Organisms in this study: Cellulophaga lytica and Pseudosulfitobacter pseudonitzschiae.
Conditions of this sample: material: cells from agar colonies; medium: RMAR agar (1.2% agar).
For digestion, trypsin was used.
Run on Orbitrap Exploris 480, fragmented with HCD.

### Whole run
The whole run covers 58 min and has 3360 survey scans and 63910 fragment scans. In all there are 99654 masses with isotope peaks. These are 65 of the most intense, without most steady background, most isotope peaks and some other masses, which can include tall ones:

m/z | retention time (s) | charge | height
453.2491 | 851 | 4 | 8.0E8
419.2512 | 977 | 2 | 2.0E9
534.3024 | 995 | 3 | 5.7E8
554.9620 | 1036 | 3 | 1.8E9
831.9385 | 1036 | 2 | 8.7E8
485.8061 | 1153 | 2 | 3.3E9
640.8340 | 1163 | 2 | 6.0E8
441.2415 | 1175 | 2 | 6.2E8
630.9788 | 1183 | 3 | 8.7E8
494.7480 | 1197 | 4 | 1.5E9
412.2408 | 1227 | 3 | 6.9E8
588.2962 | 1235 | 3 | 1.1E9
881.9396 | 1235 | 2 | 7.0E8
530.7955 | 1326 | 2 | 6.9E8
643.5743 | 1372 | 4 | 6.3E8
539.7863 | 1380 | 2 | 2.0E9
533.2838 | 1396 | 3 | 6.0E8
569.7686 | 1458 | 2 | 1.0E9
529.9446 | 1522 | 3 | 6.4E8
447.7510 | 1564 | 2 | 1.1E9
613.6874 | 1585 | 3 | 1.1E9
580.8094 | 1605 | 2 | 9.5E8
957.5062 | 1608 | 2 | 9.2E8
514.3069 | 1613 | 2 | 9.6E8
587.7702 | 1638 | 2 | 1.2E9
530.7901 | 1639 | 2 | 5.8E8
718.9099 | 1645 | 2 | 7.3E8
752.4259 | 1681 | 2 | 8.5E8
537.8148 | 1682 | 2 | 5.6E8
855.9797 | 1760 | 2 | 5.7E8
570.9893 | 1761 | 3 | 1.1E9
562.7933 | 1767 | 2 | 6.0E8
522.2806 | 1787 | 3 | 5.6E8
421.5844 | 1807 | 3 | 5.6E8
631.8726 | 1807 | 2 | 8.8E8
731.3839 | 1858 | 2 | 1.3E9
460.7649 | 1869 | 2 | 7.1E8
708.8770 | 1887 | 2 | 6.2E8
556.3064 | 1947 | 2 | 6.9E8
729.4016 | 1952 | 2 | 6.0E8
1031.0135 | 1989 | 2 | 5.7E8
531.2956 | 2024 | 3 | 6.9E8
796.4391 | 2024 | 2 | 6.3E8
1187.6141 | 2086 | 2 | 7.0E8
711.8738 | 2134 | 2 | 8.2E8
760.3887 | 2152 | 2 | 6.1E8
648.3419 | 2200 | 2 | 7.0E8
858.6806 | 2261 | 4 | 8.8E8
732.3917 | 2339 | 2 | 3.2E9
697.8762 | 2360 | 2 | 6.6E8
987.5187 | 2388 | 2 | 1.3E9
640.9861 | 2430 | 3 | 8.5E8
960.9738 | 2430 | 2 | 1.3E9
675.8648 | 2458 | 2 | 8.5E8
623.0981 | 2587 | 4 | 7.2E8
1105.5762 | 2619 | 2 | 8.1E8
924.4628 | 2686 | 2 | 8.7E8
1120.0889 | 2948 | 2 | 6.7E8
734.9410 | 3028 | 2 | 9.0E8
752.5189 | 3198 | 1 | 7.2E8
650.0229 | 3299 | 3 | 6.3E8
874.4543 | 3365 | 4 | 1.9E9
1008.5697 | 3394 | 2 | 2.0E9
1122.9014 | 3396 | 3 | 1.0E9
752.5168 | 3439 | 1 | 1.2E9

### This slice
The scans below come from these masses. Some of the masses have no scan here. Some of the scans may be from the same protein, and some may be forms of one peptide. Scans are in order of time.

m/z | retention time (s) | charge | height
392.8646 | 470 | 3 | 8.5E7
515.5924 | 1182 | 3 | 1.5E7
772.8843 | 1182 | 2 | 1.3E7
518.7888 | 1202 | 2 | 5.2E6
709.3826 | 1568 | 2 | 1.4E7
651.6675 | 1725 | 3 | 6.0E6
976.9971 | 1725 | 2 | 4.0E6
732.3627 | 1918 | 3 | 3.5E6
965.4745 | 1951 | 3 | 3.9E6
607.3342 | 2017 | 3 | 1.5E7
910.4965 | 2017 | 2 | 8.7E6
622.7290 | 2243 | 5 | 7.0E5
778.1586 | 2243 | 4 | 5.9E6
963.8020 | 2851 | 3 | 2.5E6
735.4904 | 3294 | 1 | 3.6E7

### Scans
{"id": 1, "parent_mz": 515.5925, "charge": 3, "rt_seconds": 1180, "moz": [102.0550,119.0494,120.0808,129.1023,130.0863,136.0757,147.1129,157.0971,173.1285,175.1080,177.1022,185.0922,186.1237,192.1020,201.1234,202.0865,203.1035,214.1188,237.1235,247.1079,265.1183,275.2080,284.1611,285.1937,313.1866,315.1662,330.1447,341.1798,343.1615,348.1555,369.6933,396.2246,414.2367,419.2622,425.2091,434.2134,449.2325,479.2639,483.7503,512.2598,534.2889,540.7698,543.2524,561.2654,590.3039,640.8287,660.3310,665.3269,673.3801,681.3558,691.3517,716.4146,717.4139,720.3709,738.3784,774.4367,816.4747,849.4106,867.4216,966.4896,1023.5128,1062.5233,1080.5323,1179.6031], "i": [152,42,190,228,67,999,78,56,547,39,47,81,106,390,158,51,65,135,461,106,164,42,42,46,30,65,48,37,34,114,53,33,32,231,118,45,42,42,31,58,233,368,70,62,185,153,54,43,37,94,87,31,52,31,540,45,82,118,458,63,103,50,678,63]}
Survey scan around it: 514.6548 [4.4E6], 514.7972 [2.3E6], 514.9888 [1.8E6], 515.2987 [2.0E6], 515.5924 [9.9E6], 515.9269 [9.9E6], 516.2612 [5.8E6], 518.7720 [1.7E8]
Top hit: YTTVGGVEGFDGSKK [very high]
Peak assignments:
y1 147.1129
y2 275.2080
y4 419.2622
y5 534.2889
y6 681.3558
y6 2+ 341.1798
y7 738.3784
y7 2+ 369.6933
y8 867.4216
y8 2+ 434.2134
y9 966.4896
y9 2+ 483.7503
y10 1023.5128
y10 2+ 512.2598
y11 1080.5323
y11 2+ 540.7698
y12 1179.6031
y12 2+ 590.3039
y13 2+ 640.8287
y14 2+ 691.3517
b2 265.1183
y1-H2O 129.1023
y1-NH3 130.0863
y7-H2O 720.3709
y8-H2O 849.4106
y8-H2O 2+ 425.2091
y11-H2O 1062.5233
b2-H2O 247.1079
b3-H2O 348.1555
b6-H2O 561.2654
b7-H2O 660.3310
a2 237.1235
internal VG 157.0971
internal TV-CO 173.1285
internal TT-CO 175.1080
internal TT-H2O 185.0922
internal TV 201.1234
internal TT 203.1035
internal VGG 214.1188
internal VGGV 313.1866
internal TVGG 315.1662
internal GGVE 343.1615
Imm-E 102.0550
Imm-F 120.0808
Imm-Y 136.0757

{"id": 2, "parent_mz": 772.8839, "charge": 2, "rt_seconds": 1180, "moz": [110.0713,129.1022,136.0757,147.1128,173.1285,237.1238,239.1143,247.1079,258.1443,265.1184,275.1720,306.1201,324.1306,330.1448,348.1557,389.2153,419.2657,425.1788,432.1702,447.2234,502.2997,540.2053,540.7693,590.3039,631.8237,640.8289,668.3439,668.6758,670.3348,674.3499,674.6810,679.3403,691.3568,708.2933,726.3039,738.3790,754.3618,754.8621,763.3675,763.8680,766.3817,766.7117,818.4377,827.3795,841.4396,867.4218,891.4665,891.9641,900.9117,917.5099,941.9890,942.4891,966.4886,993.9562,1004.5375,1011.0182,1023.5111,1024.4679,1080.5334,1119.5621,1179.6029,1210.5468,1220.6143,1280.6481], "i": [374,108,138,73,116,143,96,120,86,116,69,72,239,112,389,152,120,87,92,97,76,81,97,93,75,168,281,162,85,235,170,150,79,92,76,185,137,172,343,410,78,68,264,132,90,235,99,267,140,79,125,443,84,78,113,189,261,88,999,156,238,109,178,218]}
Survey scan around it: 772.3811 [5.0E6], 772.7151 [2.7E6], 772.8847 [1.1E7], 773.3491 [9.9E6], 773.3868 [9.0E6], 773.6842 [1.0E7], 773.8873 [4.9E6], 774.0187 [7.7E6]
The same neutral mass as scan 1, at another charge and at about the same time. Recurring here: scan 1's y9, y10, y11, y11 2+, y12, y12 2+, y13 2+ and y14 2+.
Top hit: YTTVGGVEGFDGSKK [very high]
Peak assignments:
y1 147.1128
y4 419.2657
y7 738.3790
y8 867.4218
y9 966.4886
y10 1023.5111
y11 1080.5334
y11 2+ 540.7693
y12 1179.6029
y12 2+ 590.3039
y13 1280.6481
y13 2+ 640.8289
y14 2+ 691.3568
b2 265.1184
y1-H2O 129.1022
y13-H2O 2+ 631.8237
b2-H2O 247.1079
b3-H2O 348.1557
b4-H2O 447.2234
a2 237.1238
internal TVG 258.1443
Imm-Y 136.0757

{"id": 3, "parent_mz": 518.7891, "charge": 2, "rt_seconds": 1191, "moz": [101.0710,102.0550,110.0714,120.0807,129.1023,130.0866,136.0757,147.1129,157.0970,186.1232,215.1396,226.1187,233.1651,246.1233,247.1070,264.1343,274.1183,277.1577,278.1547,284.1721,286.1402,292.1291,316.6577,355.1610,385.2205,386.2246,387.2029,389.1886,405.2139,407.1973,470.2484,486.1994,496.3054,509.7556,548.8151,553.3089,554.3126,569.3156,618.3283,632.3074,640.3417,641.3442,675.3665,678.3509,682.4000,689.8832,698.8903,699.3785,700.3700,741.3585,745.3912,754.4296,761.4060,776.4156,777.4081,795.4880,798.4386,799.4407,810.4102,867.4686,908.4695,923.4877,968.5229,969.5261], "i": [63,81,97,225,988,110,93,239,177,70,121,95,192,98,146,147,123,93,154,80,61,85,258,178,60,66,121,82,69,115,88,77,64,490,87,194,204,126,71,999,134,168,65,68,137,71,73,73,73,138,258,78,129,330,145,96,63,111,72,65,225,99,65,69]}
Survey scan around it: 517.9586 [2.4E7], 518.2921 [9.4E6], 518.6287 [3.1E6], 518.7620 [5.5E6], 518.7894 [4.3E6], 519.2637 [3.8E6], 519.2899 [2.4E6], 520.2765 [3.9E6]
Top hit: LFTEAQVTK [high]
Peak assignments:
y1 147.1129
y6 675.3665
y7 776.4156
y8 923.4877
y1-H2O 129.1023
y1-NH3 130.0866
a2 233.1651
Imm-Q 101.0710
Imm-E 102.0550
Imm-F 120.0807
Looks chimeric with: GVEIGKDVLSPATHK (3+), giving b2 157.0970, y2 284.1721, b3 286.1402, y3 385.2205, y5 553.3089, y6 640.3417, b8 798.4386

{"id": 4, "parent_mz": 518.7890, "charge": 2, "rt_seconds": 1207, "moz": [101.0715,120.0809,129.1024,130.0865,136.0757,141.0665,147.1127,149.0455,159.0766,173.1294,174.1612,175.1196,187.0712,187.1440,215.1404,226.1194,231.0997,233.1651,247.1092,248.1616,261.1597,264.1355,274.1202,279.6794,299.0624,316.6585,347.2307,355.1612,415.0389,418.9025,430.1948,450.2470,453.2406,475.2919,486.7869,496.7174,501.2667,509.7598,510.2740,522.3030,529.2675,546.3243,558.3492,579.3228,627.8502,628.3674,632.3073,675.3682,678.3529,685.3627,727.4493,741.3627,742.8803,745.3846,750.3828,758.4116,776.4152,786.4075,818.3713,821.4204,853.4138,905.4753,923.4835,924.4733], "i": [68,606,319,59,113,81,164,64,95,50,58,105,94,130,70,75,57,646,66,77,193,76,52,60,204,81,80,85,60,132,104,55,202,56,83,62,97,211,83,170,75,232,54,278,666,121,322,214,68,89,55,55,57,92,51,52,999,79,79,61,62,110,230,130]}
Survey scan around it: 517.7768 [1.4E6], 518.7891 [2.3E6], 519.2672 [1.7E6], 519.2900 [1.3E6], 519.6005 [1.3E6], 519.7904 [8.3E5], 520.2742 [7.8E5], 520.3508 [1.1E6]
Same precursor as scan 3 and at about the same time. The peaks in common include scan 3's y1, y6, y7 and y8.
Top hit: LFTEAQVTK [very high]
Peak assignments:
y1 147.1127
y2 248.1616
y3 347.2307
y4 475.2919
y5 546.3243
y6 675.3682
y7 776.4152
y8 923.4835
b2 261.1597
y1-H2O 129.1024
y1-NH3 130.0865
y7-H2O 758.4116
y8-H2O 905.4753
y8-H2O 2+ 453.2406
a2 233.1651
precursor-NH3 2+ 510.2740
internal TE 231.0997
internal TEAQ 430.1948
Imm-Q 101.0715
Imm-F 120.0809

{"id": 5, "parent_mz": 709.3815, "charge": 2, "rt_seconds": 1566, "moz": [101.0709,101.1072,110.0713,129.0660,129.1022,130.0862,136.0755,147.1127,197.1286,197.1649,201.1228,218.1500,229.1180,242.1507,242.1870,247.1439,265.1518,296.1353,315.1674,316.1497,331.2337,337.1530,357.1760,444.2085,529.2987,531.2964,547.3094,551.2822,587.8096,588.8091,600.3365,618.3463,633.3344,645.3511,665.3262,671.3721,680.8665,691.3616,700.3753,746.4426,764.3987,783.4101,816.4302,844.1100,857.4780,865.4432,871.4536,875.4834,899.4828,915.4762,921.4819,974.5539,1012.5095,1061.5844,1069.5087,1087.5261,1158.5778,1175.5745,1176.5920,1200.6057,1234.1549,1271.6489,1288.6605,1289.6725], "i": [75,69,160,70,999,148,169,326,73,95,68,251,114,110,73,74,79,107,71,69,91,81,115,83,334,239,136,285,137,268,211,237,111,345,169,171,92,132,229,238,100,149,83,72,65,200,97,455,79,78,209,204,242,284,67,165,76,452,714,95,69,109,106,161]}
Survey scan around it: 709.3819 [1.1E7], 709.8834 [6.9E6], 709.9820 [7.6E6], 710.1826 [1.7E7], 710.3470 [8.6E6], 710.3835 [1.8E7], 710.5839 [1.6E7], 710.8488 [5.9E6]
Top hit: GALDSVEKASELAK [very high]
Peak assignments:
y1 147.1127
y2 218.1500
y3 331.2337
y5 547.3094
y6 618.3463
y7 746.4426
y8 875.4834
y9 974.5539
y10 1061.5844
y10 2+ 531.2964
y11 2+ 588.8091
y12 2+ 645.3511
y13 2+ 680.8665
b2 129.0660
b3 242.1507
b4 357.1760
b5 444.2085
b9 871.4536
b11 1087.5261
b12 1200.6057
b13 1271.6489
y1-H2O 129.1022
y1-NH3 130.0862
y2-NH3 201.1228
y5-H2O 529.2987
y6-H2O 600.3365
y8-H2O 857.4780
b11-H2O 1069.5087
a2 101.0709
precursor-H2O 2+ 700.3753
internal LD 229.1180
internal LDS 316.1497
Imm-K 101.1072

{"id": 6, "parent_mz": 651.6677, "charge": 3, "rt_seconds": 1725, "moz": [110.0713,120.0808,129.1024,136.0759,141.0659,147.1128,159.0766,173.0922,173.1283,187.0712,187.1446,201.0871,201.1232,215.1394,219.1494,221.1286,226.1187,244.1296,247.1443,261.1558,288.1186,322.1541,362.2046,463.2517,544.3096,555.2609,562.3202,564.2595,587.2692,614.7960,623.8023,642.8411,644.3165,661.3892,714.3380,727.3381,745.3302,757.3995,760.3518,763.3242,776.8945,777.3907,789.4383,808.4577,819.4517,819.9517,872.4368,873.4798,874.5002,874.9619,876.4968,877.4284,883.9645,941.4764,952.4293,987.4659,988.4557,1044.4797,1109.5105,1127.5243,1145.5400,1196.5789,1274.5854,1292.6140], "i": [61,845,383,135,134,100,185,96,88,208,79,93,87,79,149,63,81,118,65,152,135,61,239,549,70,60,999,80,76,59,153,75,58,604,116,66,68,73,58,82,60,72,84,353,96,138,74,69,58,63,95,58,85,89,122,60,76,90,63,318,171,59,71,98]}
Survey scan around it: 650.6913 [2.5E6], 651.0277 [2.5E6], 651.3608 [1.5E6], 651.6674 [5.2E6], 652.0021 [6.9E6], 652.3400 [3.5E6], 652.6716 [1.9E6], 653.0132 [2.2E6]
Top hit: ADTLDKLDDGTFVVTTNK [very high]
Peak assignments:
y1 147.1128
y2 261.1558
y3 362.2046
y4 463.2517
y5 562.3202
y6 661.3892
y7 808.4577
y11 1196.5789
y14 2+ 776.8945
y16 2+ 883.9645
y17 2+ 941.4764
b2 187.0712
b3 288.1186
b8 872.4368
b9 987.4659
b10 1044.4797
b11 1145.5400
b12 1292.6140
y1-H2O 129.1024
y2-NH3 244.1296
y3-NH3 2+ 173.0922
y5-H2O 544.3096
y16-H2O 2+ 874.9619
b11-H2O 1127.5243
b11-H2O 2+ 564.2595
b12-H2O 1274.5854
a2 159.0766
internal VT-CO 173.1283
internal TL-CO 187.1446
internal VT 201.1232
internal TL 215.1394
internal FV-CO 219.1494
internal FV 247.1443
Imm-F 120.0808
y14 2+ isotope 777.3907

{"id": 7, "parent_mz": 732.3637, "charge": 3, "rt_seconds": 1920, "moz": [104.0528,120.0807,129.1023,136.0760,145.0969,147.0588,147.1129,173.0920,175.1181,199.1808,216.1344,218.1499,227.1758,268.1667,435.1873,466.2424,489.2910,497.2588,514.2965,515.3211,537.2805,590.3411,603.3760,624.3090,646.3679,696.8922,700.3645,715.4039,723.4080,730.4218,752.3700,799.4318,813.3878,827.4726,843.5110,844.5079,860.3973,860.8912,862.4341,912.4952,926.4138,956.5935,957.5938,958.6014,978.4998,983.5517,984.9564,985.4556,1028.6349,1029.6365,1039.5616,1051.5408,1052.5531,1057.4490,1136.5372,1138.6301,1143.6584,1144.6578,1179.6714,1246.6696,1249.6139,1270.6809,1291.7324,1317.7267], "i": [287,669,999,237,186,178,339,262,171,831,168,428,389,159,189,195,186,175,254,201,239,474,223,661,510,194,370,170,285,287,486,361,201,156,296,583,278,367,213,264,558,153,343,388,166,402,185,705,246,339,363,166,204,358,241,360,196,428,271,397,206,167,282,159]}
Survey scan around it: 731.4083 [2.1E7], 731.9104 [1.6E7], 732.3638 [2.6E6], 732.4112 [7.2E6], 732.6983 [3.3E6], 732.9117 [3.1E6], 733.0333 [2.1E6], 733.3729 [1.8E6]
Top hit: LILSGFHEAAVMC[+71.0371]QSAYQR [high]
Peak assignments:
y1 175.1181
y3 466.2424
y4 537.2805
y5 624.3090
y6 752.3700
y7 926.4138
y8 1057.4490
y17 2+ 984.9564
b2 227.1758
b10 1039.5616
b11 1138.6301
a2 199.1808
Imm-M 104.0528
Imm-F 120.0807
Imm-Y 136.0760
Looks chimeric with: ATFDALLQIRDAK (2+), giving y1 147.1129, b2 173.0920, y2 218.1499, b4 435.1873, y6 730.4218, y7 843.5110, y8 956.5935

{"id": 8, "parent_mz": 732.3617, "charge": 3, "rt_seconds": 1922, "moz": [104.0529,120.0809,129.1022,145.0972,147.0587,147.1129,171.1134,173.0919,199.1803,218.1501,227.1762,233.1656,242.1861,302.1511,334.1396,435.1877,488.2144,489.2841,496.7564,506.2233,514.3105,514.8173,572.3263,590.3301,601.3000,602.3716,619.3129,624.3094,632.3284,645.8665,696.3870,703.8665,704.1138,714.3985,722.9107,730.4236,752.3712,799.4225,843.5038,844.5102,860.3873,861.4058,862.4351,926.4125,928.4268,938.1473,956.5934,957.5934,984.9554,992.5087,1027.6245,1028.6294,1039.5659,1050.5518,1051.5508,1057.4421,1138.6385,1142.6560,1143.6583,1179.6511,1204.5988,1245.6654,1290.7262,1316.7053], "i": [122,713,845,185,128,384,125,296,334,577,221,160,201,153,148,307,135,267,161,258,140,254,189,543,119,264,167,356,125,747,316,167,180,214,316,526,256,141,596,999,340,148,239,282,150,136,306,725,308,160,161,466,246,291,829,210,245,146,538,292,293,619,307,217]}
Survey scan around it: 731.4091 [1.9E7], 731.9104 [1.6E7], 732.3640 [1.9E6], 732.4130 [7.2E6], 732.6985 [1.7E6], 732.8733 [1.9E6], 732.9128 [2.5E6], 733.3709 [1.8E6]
The same precursor as scan 7 and at about the same time. Recurring here: that scan's b2, b10, b11, y5, y6, y7, y8 and y17 2+.
Top hit: LILSGFHEAAVMC[+71.0371]QSAYQR [high]
Peak assignments:
y5 624.3094
y6 752.3712
y7 926.4125
y8 1057.4421
y16 2+ 928.4268
y17 2+ 984.9554
b2 227.1762
b10 1039.5659
b11 1138.6385
a2 199.1803
Imm-M 104.0529
Imm-F 120.0809
Looks chimeric with: ATFDALLQIRDAK (2+), giving y1 147.1129, b2 173.0919, y2 218.1501, b4 435.1877, b5 506.2233, b6 619.3129, y6 730.4236, y7 843.5038, y8 956.5934, y9 1027.6245, y10 1142.6560

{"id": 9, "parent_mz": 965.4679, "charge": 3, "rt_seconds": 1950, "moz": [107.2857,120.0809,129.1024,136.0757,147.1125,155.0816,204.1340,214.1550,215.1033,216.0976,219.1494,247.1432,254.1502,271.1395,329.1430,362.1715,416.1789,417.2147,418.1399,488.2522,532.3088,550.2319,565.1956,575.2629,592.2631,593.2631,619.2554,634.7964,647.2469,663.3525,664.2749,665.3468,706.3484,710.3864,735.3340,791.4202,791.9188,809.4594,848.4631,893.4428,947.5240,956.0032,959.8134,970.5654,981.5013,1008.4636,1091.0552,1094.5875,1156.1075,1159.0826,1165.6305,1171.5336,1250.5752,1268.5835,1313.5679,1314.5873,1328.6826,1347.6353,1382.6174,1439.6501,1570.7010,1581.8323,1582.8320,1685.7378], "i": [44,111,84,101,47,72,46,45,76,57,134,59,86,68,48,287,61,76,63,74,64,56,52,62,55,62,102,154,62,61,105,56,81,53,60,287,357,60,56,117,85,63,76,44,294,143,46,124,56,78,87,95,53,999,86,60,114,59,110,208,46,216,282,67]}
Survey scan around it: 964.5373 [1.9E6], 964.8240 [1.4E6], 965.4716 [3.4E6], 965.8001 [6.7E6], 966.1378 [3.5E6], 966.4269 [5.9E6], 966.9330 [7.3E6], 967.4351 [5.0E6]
Top hit: VDNSYDYQTNIPGVYAIGDVNTYKGK [high]
Peak assignments:
y1 147.1125
y2 204.1340
y6 710.3864
y7 809.4594
y9 981.5013
y10 1094.5875
y11 1165.6305
y12 1328.6826
y15 1581.8323
y15 2+ 791.4202
b2 215.1033
b3 329.1430
b4 416.1789
b11 1313.5679
y1-H2O 129.1024
internal PGV 254.1502
internal PGVY 417.2147
internal PGVYA 488.2522
Imm-Y 136.0757
y15 2+ isotope 791.9188
y15 isotope 1582.8320
Looks chimeric with: FVDMGNPYDTEMSNAIK (2+), giving b2 247.1432, b3 362.1715, y5 532.3088, b5 550.2319, y6 663.3525, b6 664.2749, y8 893.4428, y9 1008.4636, y10 1171.5336, y11 1268.5835, y13 1439.6501, y14 1570.7010

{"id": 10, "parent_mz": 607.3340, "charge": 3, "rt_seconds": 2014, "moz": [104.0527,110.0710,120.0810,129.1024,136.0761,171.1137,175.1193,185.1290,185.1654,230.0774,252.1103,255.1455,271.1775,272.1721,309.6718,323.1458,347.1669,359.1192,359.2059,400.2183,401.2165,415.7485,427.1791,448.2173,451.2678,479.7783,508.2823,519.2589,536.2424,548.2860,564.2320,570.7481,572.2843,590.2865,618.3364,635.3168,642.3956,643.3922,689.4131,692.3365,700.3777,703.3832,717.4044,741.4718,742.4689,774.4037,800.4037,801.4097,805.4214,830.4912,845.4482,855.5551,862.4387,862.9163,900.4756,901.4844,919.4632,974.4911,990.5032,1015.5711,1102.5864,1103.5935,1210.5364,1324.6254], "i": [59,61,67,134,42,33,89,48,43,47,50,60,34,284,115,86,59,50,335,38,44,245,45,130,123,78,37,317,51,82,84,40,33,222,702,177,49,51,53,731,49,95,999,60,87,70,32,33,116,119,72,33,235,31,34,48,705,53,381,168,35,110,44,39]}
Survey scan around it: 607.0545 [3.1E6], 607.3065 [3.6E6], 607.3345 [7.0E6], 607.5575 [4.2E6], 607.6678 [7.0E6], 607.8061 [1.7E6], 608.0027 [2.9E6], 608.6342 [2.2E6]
Top hit: HNAPVVVIAGGLGSFEPR [very high]
Peak assignments:
y1 175.1193
y2 272.1721
y3 401.2165
y4 548.2860
y5 635.3168
y6 692.3365
y7 805.4214
y8 862.4387
y9 919.4632
y10 990.5032
y11 1103.5935
b2 252.1103
b3 323.1458
b6 618.3364
b6 2+ 309.6718
b7 717.4044
b7 2+ 359.2059
b8 830.4912
b8 2+ 415.7485
b9 2+ 451.2678
b10 2+ 479.7783
b11 1015.5711
y2-NH3 255.1455
b7-NH3 700.3777
a7 689.4131
internal GL 171.1137
internal IA 185.1290
Imm-H 110.0710
Imm-F 120.0810
Looks chimeric with: MSHAHPTFTEAIKEAALAATGDR (4+), giving y3 347.1669, b4 427.1791, y4 448.2173, b5 564.2320, y6 590.2865, y9 845.4482, y10 974.4911, y11 1102.5864, b11 1210.5364

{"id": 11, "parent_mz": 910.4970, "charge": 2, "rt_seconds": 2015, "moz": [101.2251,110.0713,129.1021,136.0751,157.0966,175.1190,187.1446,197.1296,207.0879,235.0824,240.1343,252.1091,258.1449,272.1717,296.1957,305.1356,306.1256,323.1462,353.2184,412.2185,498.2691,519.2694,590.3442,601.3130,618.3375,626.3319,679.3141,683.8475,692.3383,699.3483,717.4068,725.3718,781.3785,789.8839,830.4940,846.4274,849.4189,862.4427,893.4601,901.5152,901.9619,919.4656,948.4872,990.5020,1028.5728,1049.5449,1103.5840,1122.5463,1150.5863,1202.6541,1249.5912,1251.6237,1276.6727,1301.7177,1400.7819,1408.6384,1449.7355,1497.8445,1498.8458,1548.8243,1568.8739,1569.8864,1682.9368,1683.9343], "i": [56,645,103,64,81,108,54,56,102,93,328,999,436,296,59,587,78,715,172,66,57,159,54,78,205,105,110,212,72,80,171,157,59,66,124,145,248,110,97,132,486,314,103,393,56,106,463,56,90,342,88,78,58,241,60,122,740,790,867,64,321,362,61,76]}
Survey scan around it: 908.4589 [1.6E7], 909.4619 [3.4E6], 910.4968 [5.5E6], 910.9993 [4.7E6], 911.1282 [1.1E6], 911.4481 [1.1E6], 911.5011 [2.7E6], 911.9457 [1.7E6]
The same neutral mass as scan 10, at another charge and at about the same time. Recurring here: scan 10's b8, y1, y2, y6, y8, y9, y10 and y11.
Top hit: HNAPVVVIAGGLGSFEPR [very high]
Peak assignments:
y1 175.1190
y2 272.1717
y6 692.3383
y8 862.4427
y9 919.4656
y10 990.5020
y11 1103.5840
y12 1202.6541
y13 1301.7177
y14 1400.7819
y15 1497.8445
y16 1568.8739
y17 1682.9368
b2 252.1091
b3 323.1462
b5 519.2694
b6 618.3375
b7 717.4068
b8 830.4940
b16 1548.8243
b2-NH3 235.0824
b3-H2O 305.1356
b6-NH3 601.3130
a6 590.3442
internal PV 197.1296
internal LGS-H2O 240.1343
internal LGS 258.1449
internal PVV 296.1957
Imm-H 110.0713
y15 isotope 1498.8458
y16 isotope 1569.8864
y17 isotope 1683.9343

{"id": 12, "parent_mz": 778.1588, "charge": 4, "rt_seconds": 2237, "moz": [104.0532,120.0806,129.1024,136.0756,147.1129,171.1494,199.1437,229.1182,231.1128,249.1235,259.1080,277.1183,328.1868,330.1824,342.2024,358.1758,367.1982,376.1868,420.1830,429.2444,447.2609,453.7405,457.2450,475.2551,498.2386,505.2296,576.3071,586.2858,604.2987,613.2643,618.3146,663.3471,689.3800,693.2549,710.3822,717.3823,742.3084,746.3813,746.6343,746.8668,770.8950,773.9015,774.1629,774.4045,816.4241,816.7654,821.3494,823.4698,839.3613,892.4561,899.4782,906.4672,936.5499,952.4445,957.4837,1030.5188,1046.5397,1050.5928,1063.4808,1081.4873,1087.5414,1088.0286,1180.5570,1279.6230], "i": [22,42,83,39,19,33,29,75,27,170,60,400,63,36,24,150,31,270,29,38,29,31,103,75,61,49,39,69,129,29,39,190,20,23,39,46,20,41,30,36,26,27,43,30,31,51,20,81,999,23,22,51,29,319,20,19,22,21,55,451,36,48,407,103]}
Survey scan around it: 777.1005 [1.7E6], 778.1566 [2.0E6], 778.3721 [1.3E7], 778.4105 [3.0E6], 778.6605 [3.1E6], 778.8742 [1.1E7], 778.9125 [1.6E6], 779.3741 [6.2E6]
Top hit: KPQIENILNFEDKGVAYMIKDPEVYR [high]
Peak assignments:
y5 663.3471
y7 906.4672
y7 2+ 453.7405
y13 2+ 770.8950
y15 2+ 892.4561
y17 2+ 1030.5188
y18 2+ 1087.5414
b6 710.3822
b7 823.4698
b8 936.5499
b9 1050.5928
b21 3+ 816.4241
precursor-NH3 4+ 773.9015
Imm-M 104.0532
Imm-F 120.0806
Imm-Y 136.0756
b21 3+ isotope 816.7654
Looks chimeric with: EFVVEIPEDMGYK (2+), giving y1 147.1129, b2 277.1183, y3 367.1982, b3 376.1868, b4 475.2551, y4 498.2386, b5 604.2987, y5 613.2643, b6 717.3823, y6 742.3084, y7 839.3613, y8 952.4445, y9 1081.4873, y10 1180.5570, y11 1279.6230

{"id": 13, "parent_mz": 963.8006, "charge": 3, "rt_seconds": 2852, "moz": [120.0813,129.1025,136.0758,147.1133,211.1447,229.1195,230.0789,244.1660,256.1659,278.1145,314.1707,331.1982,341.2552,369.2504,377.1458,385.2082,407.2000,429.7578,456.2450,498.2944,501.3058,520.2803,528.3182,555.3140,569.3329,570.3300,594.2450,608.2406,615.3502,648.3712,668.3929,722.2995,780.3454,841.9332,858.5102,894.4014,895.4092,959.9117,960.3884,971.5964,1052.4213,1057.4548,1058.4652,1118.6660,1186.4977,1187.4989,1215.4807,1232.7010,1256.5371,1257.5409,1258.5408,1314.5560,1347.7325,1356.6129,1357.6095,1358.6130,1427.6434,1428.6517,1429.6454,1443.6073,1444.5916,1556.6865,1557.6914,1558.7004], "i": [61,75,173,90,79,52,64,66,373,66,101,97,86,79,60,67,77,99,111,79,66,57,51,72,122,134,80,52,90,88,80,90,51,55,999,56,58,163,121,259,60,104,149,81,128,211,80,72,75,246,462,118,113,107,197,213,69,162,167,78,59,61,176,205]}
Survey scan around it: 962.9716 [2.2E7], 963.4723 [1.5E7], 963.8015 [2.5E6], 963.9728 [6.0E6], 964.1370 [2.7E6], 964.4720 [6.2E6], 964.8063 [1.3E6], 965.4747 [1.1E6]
Top hit: YNDEEKGESYVEVDNFIPLFGLSPK [very high]
Peak assignments:
y1 147.1133
y2 244.1660
y3 331.1982
y5 501.3058
y6 648.3712
y8 858.5102
y8 2+ 429.7578
y9 971.5964
y10 1118.6660
y11 1232.7010
y12 1347.7325
b2 278.1145
b9 1052.4213
b10 1215.4807
b10 2+ 608.2406
b11 1314.5560
b12 1443.6073
b12 2+ 722.2995
b16 2+ 959.9117
y1-H2O 129.1025
y3-NH3 314.1707
internal DNF 377.1458
internal PLFGL 528.3182
internal PLFGLS 615.3502
Imm-F 120.0813
Imm-Y 136.0758
Looks chimeric with: AALIEAVAEYDEELMEK (2+), giving b3 256.1659, b4 369.2504, y3 407.2000, b5 498.2944, y4 520.2803, b6 569.3329, y10 1256.5371

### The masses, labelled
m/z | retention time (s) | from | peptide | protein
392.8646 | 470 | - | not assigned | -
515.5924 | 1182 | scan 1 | YTTVGGVEGFDGSKK | Ferredoxin--NADP reductase (F0RD96)
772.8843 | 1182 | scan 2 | YTTVGGVEGFDGSKK | Ferredoxin--NADP reductase (F0RD96)
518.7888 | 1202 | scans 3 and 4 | LFTEAQVTK | Ferredoxin--NADP reductase (F0RD96)
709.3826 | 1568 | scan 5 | GALDSVEKASELAK | Ferredoxin--NADP reductase (F0RD96)
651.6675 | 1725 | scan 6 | ADTLDKLDDGTFVVTTNK | Ferredoxin--NADP reductase (F0RD96)
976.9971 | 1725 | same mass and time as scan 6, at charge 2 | ADTLDKLDDGTFVVTTNK | Ferredoxin--NADP reductase (F0RD96)
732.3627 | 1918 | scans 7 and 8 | LILSGFHEAAVMC[+71.0371]QSAYQR | Ferredoxin--NADP reductase (F0RD96)
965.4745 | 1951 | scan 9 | VDNSYDYQTNIPGVYAIGDVNTYKGK | Ferredoxin--NADP reductase (F0RD96)
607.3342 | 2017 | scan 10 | HNAPVVVIAGGLGSFEPR | Ferredoxin--NADP reductase (F0RD96)
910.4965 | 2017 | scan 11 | HNAPVVVIAGGLGSFEPR | Ferredoxin--NADP reductase (F0RD96)
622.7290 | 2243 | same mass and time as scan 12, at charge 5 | KPQIENILNFEDKGVAYMIKDPEVYR | Ferredoxin--NADP reductase (F0RD96)
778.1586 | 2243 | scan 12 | KPQIENILNFEDKGVAYMIKDPEVYR | Ferredoxin--NADP reductase (F0RD96)
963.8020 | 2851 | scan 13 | YNDEEKGESYVEVDNFIPLFGLSPK | Ferredoxin--NADP reductase (F0RD96)
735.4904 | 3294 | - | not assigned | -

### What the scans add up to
- Scans 1, 2, 3, 4, 5, 6, 7, 8, 9, 10, 11, 12 and 13: 9 peptides of Ferredoxin--NADP reductase (Celly_1975, F0RD96). These scans cover residues 86-103, 107-150, 188-201, 207-215, 229-253, 271-296, 299-317 and 328-342 of its 353 residues.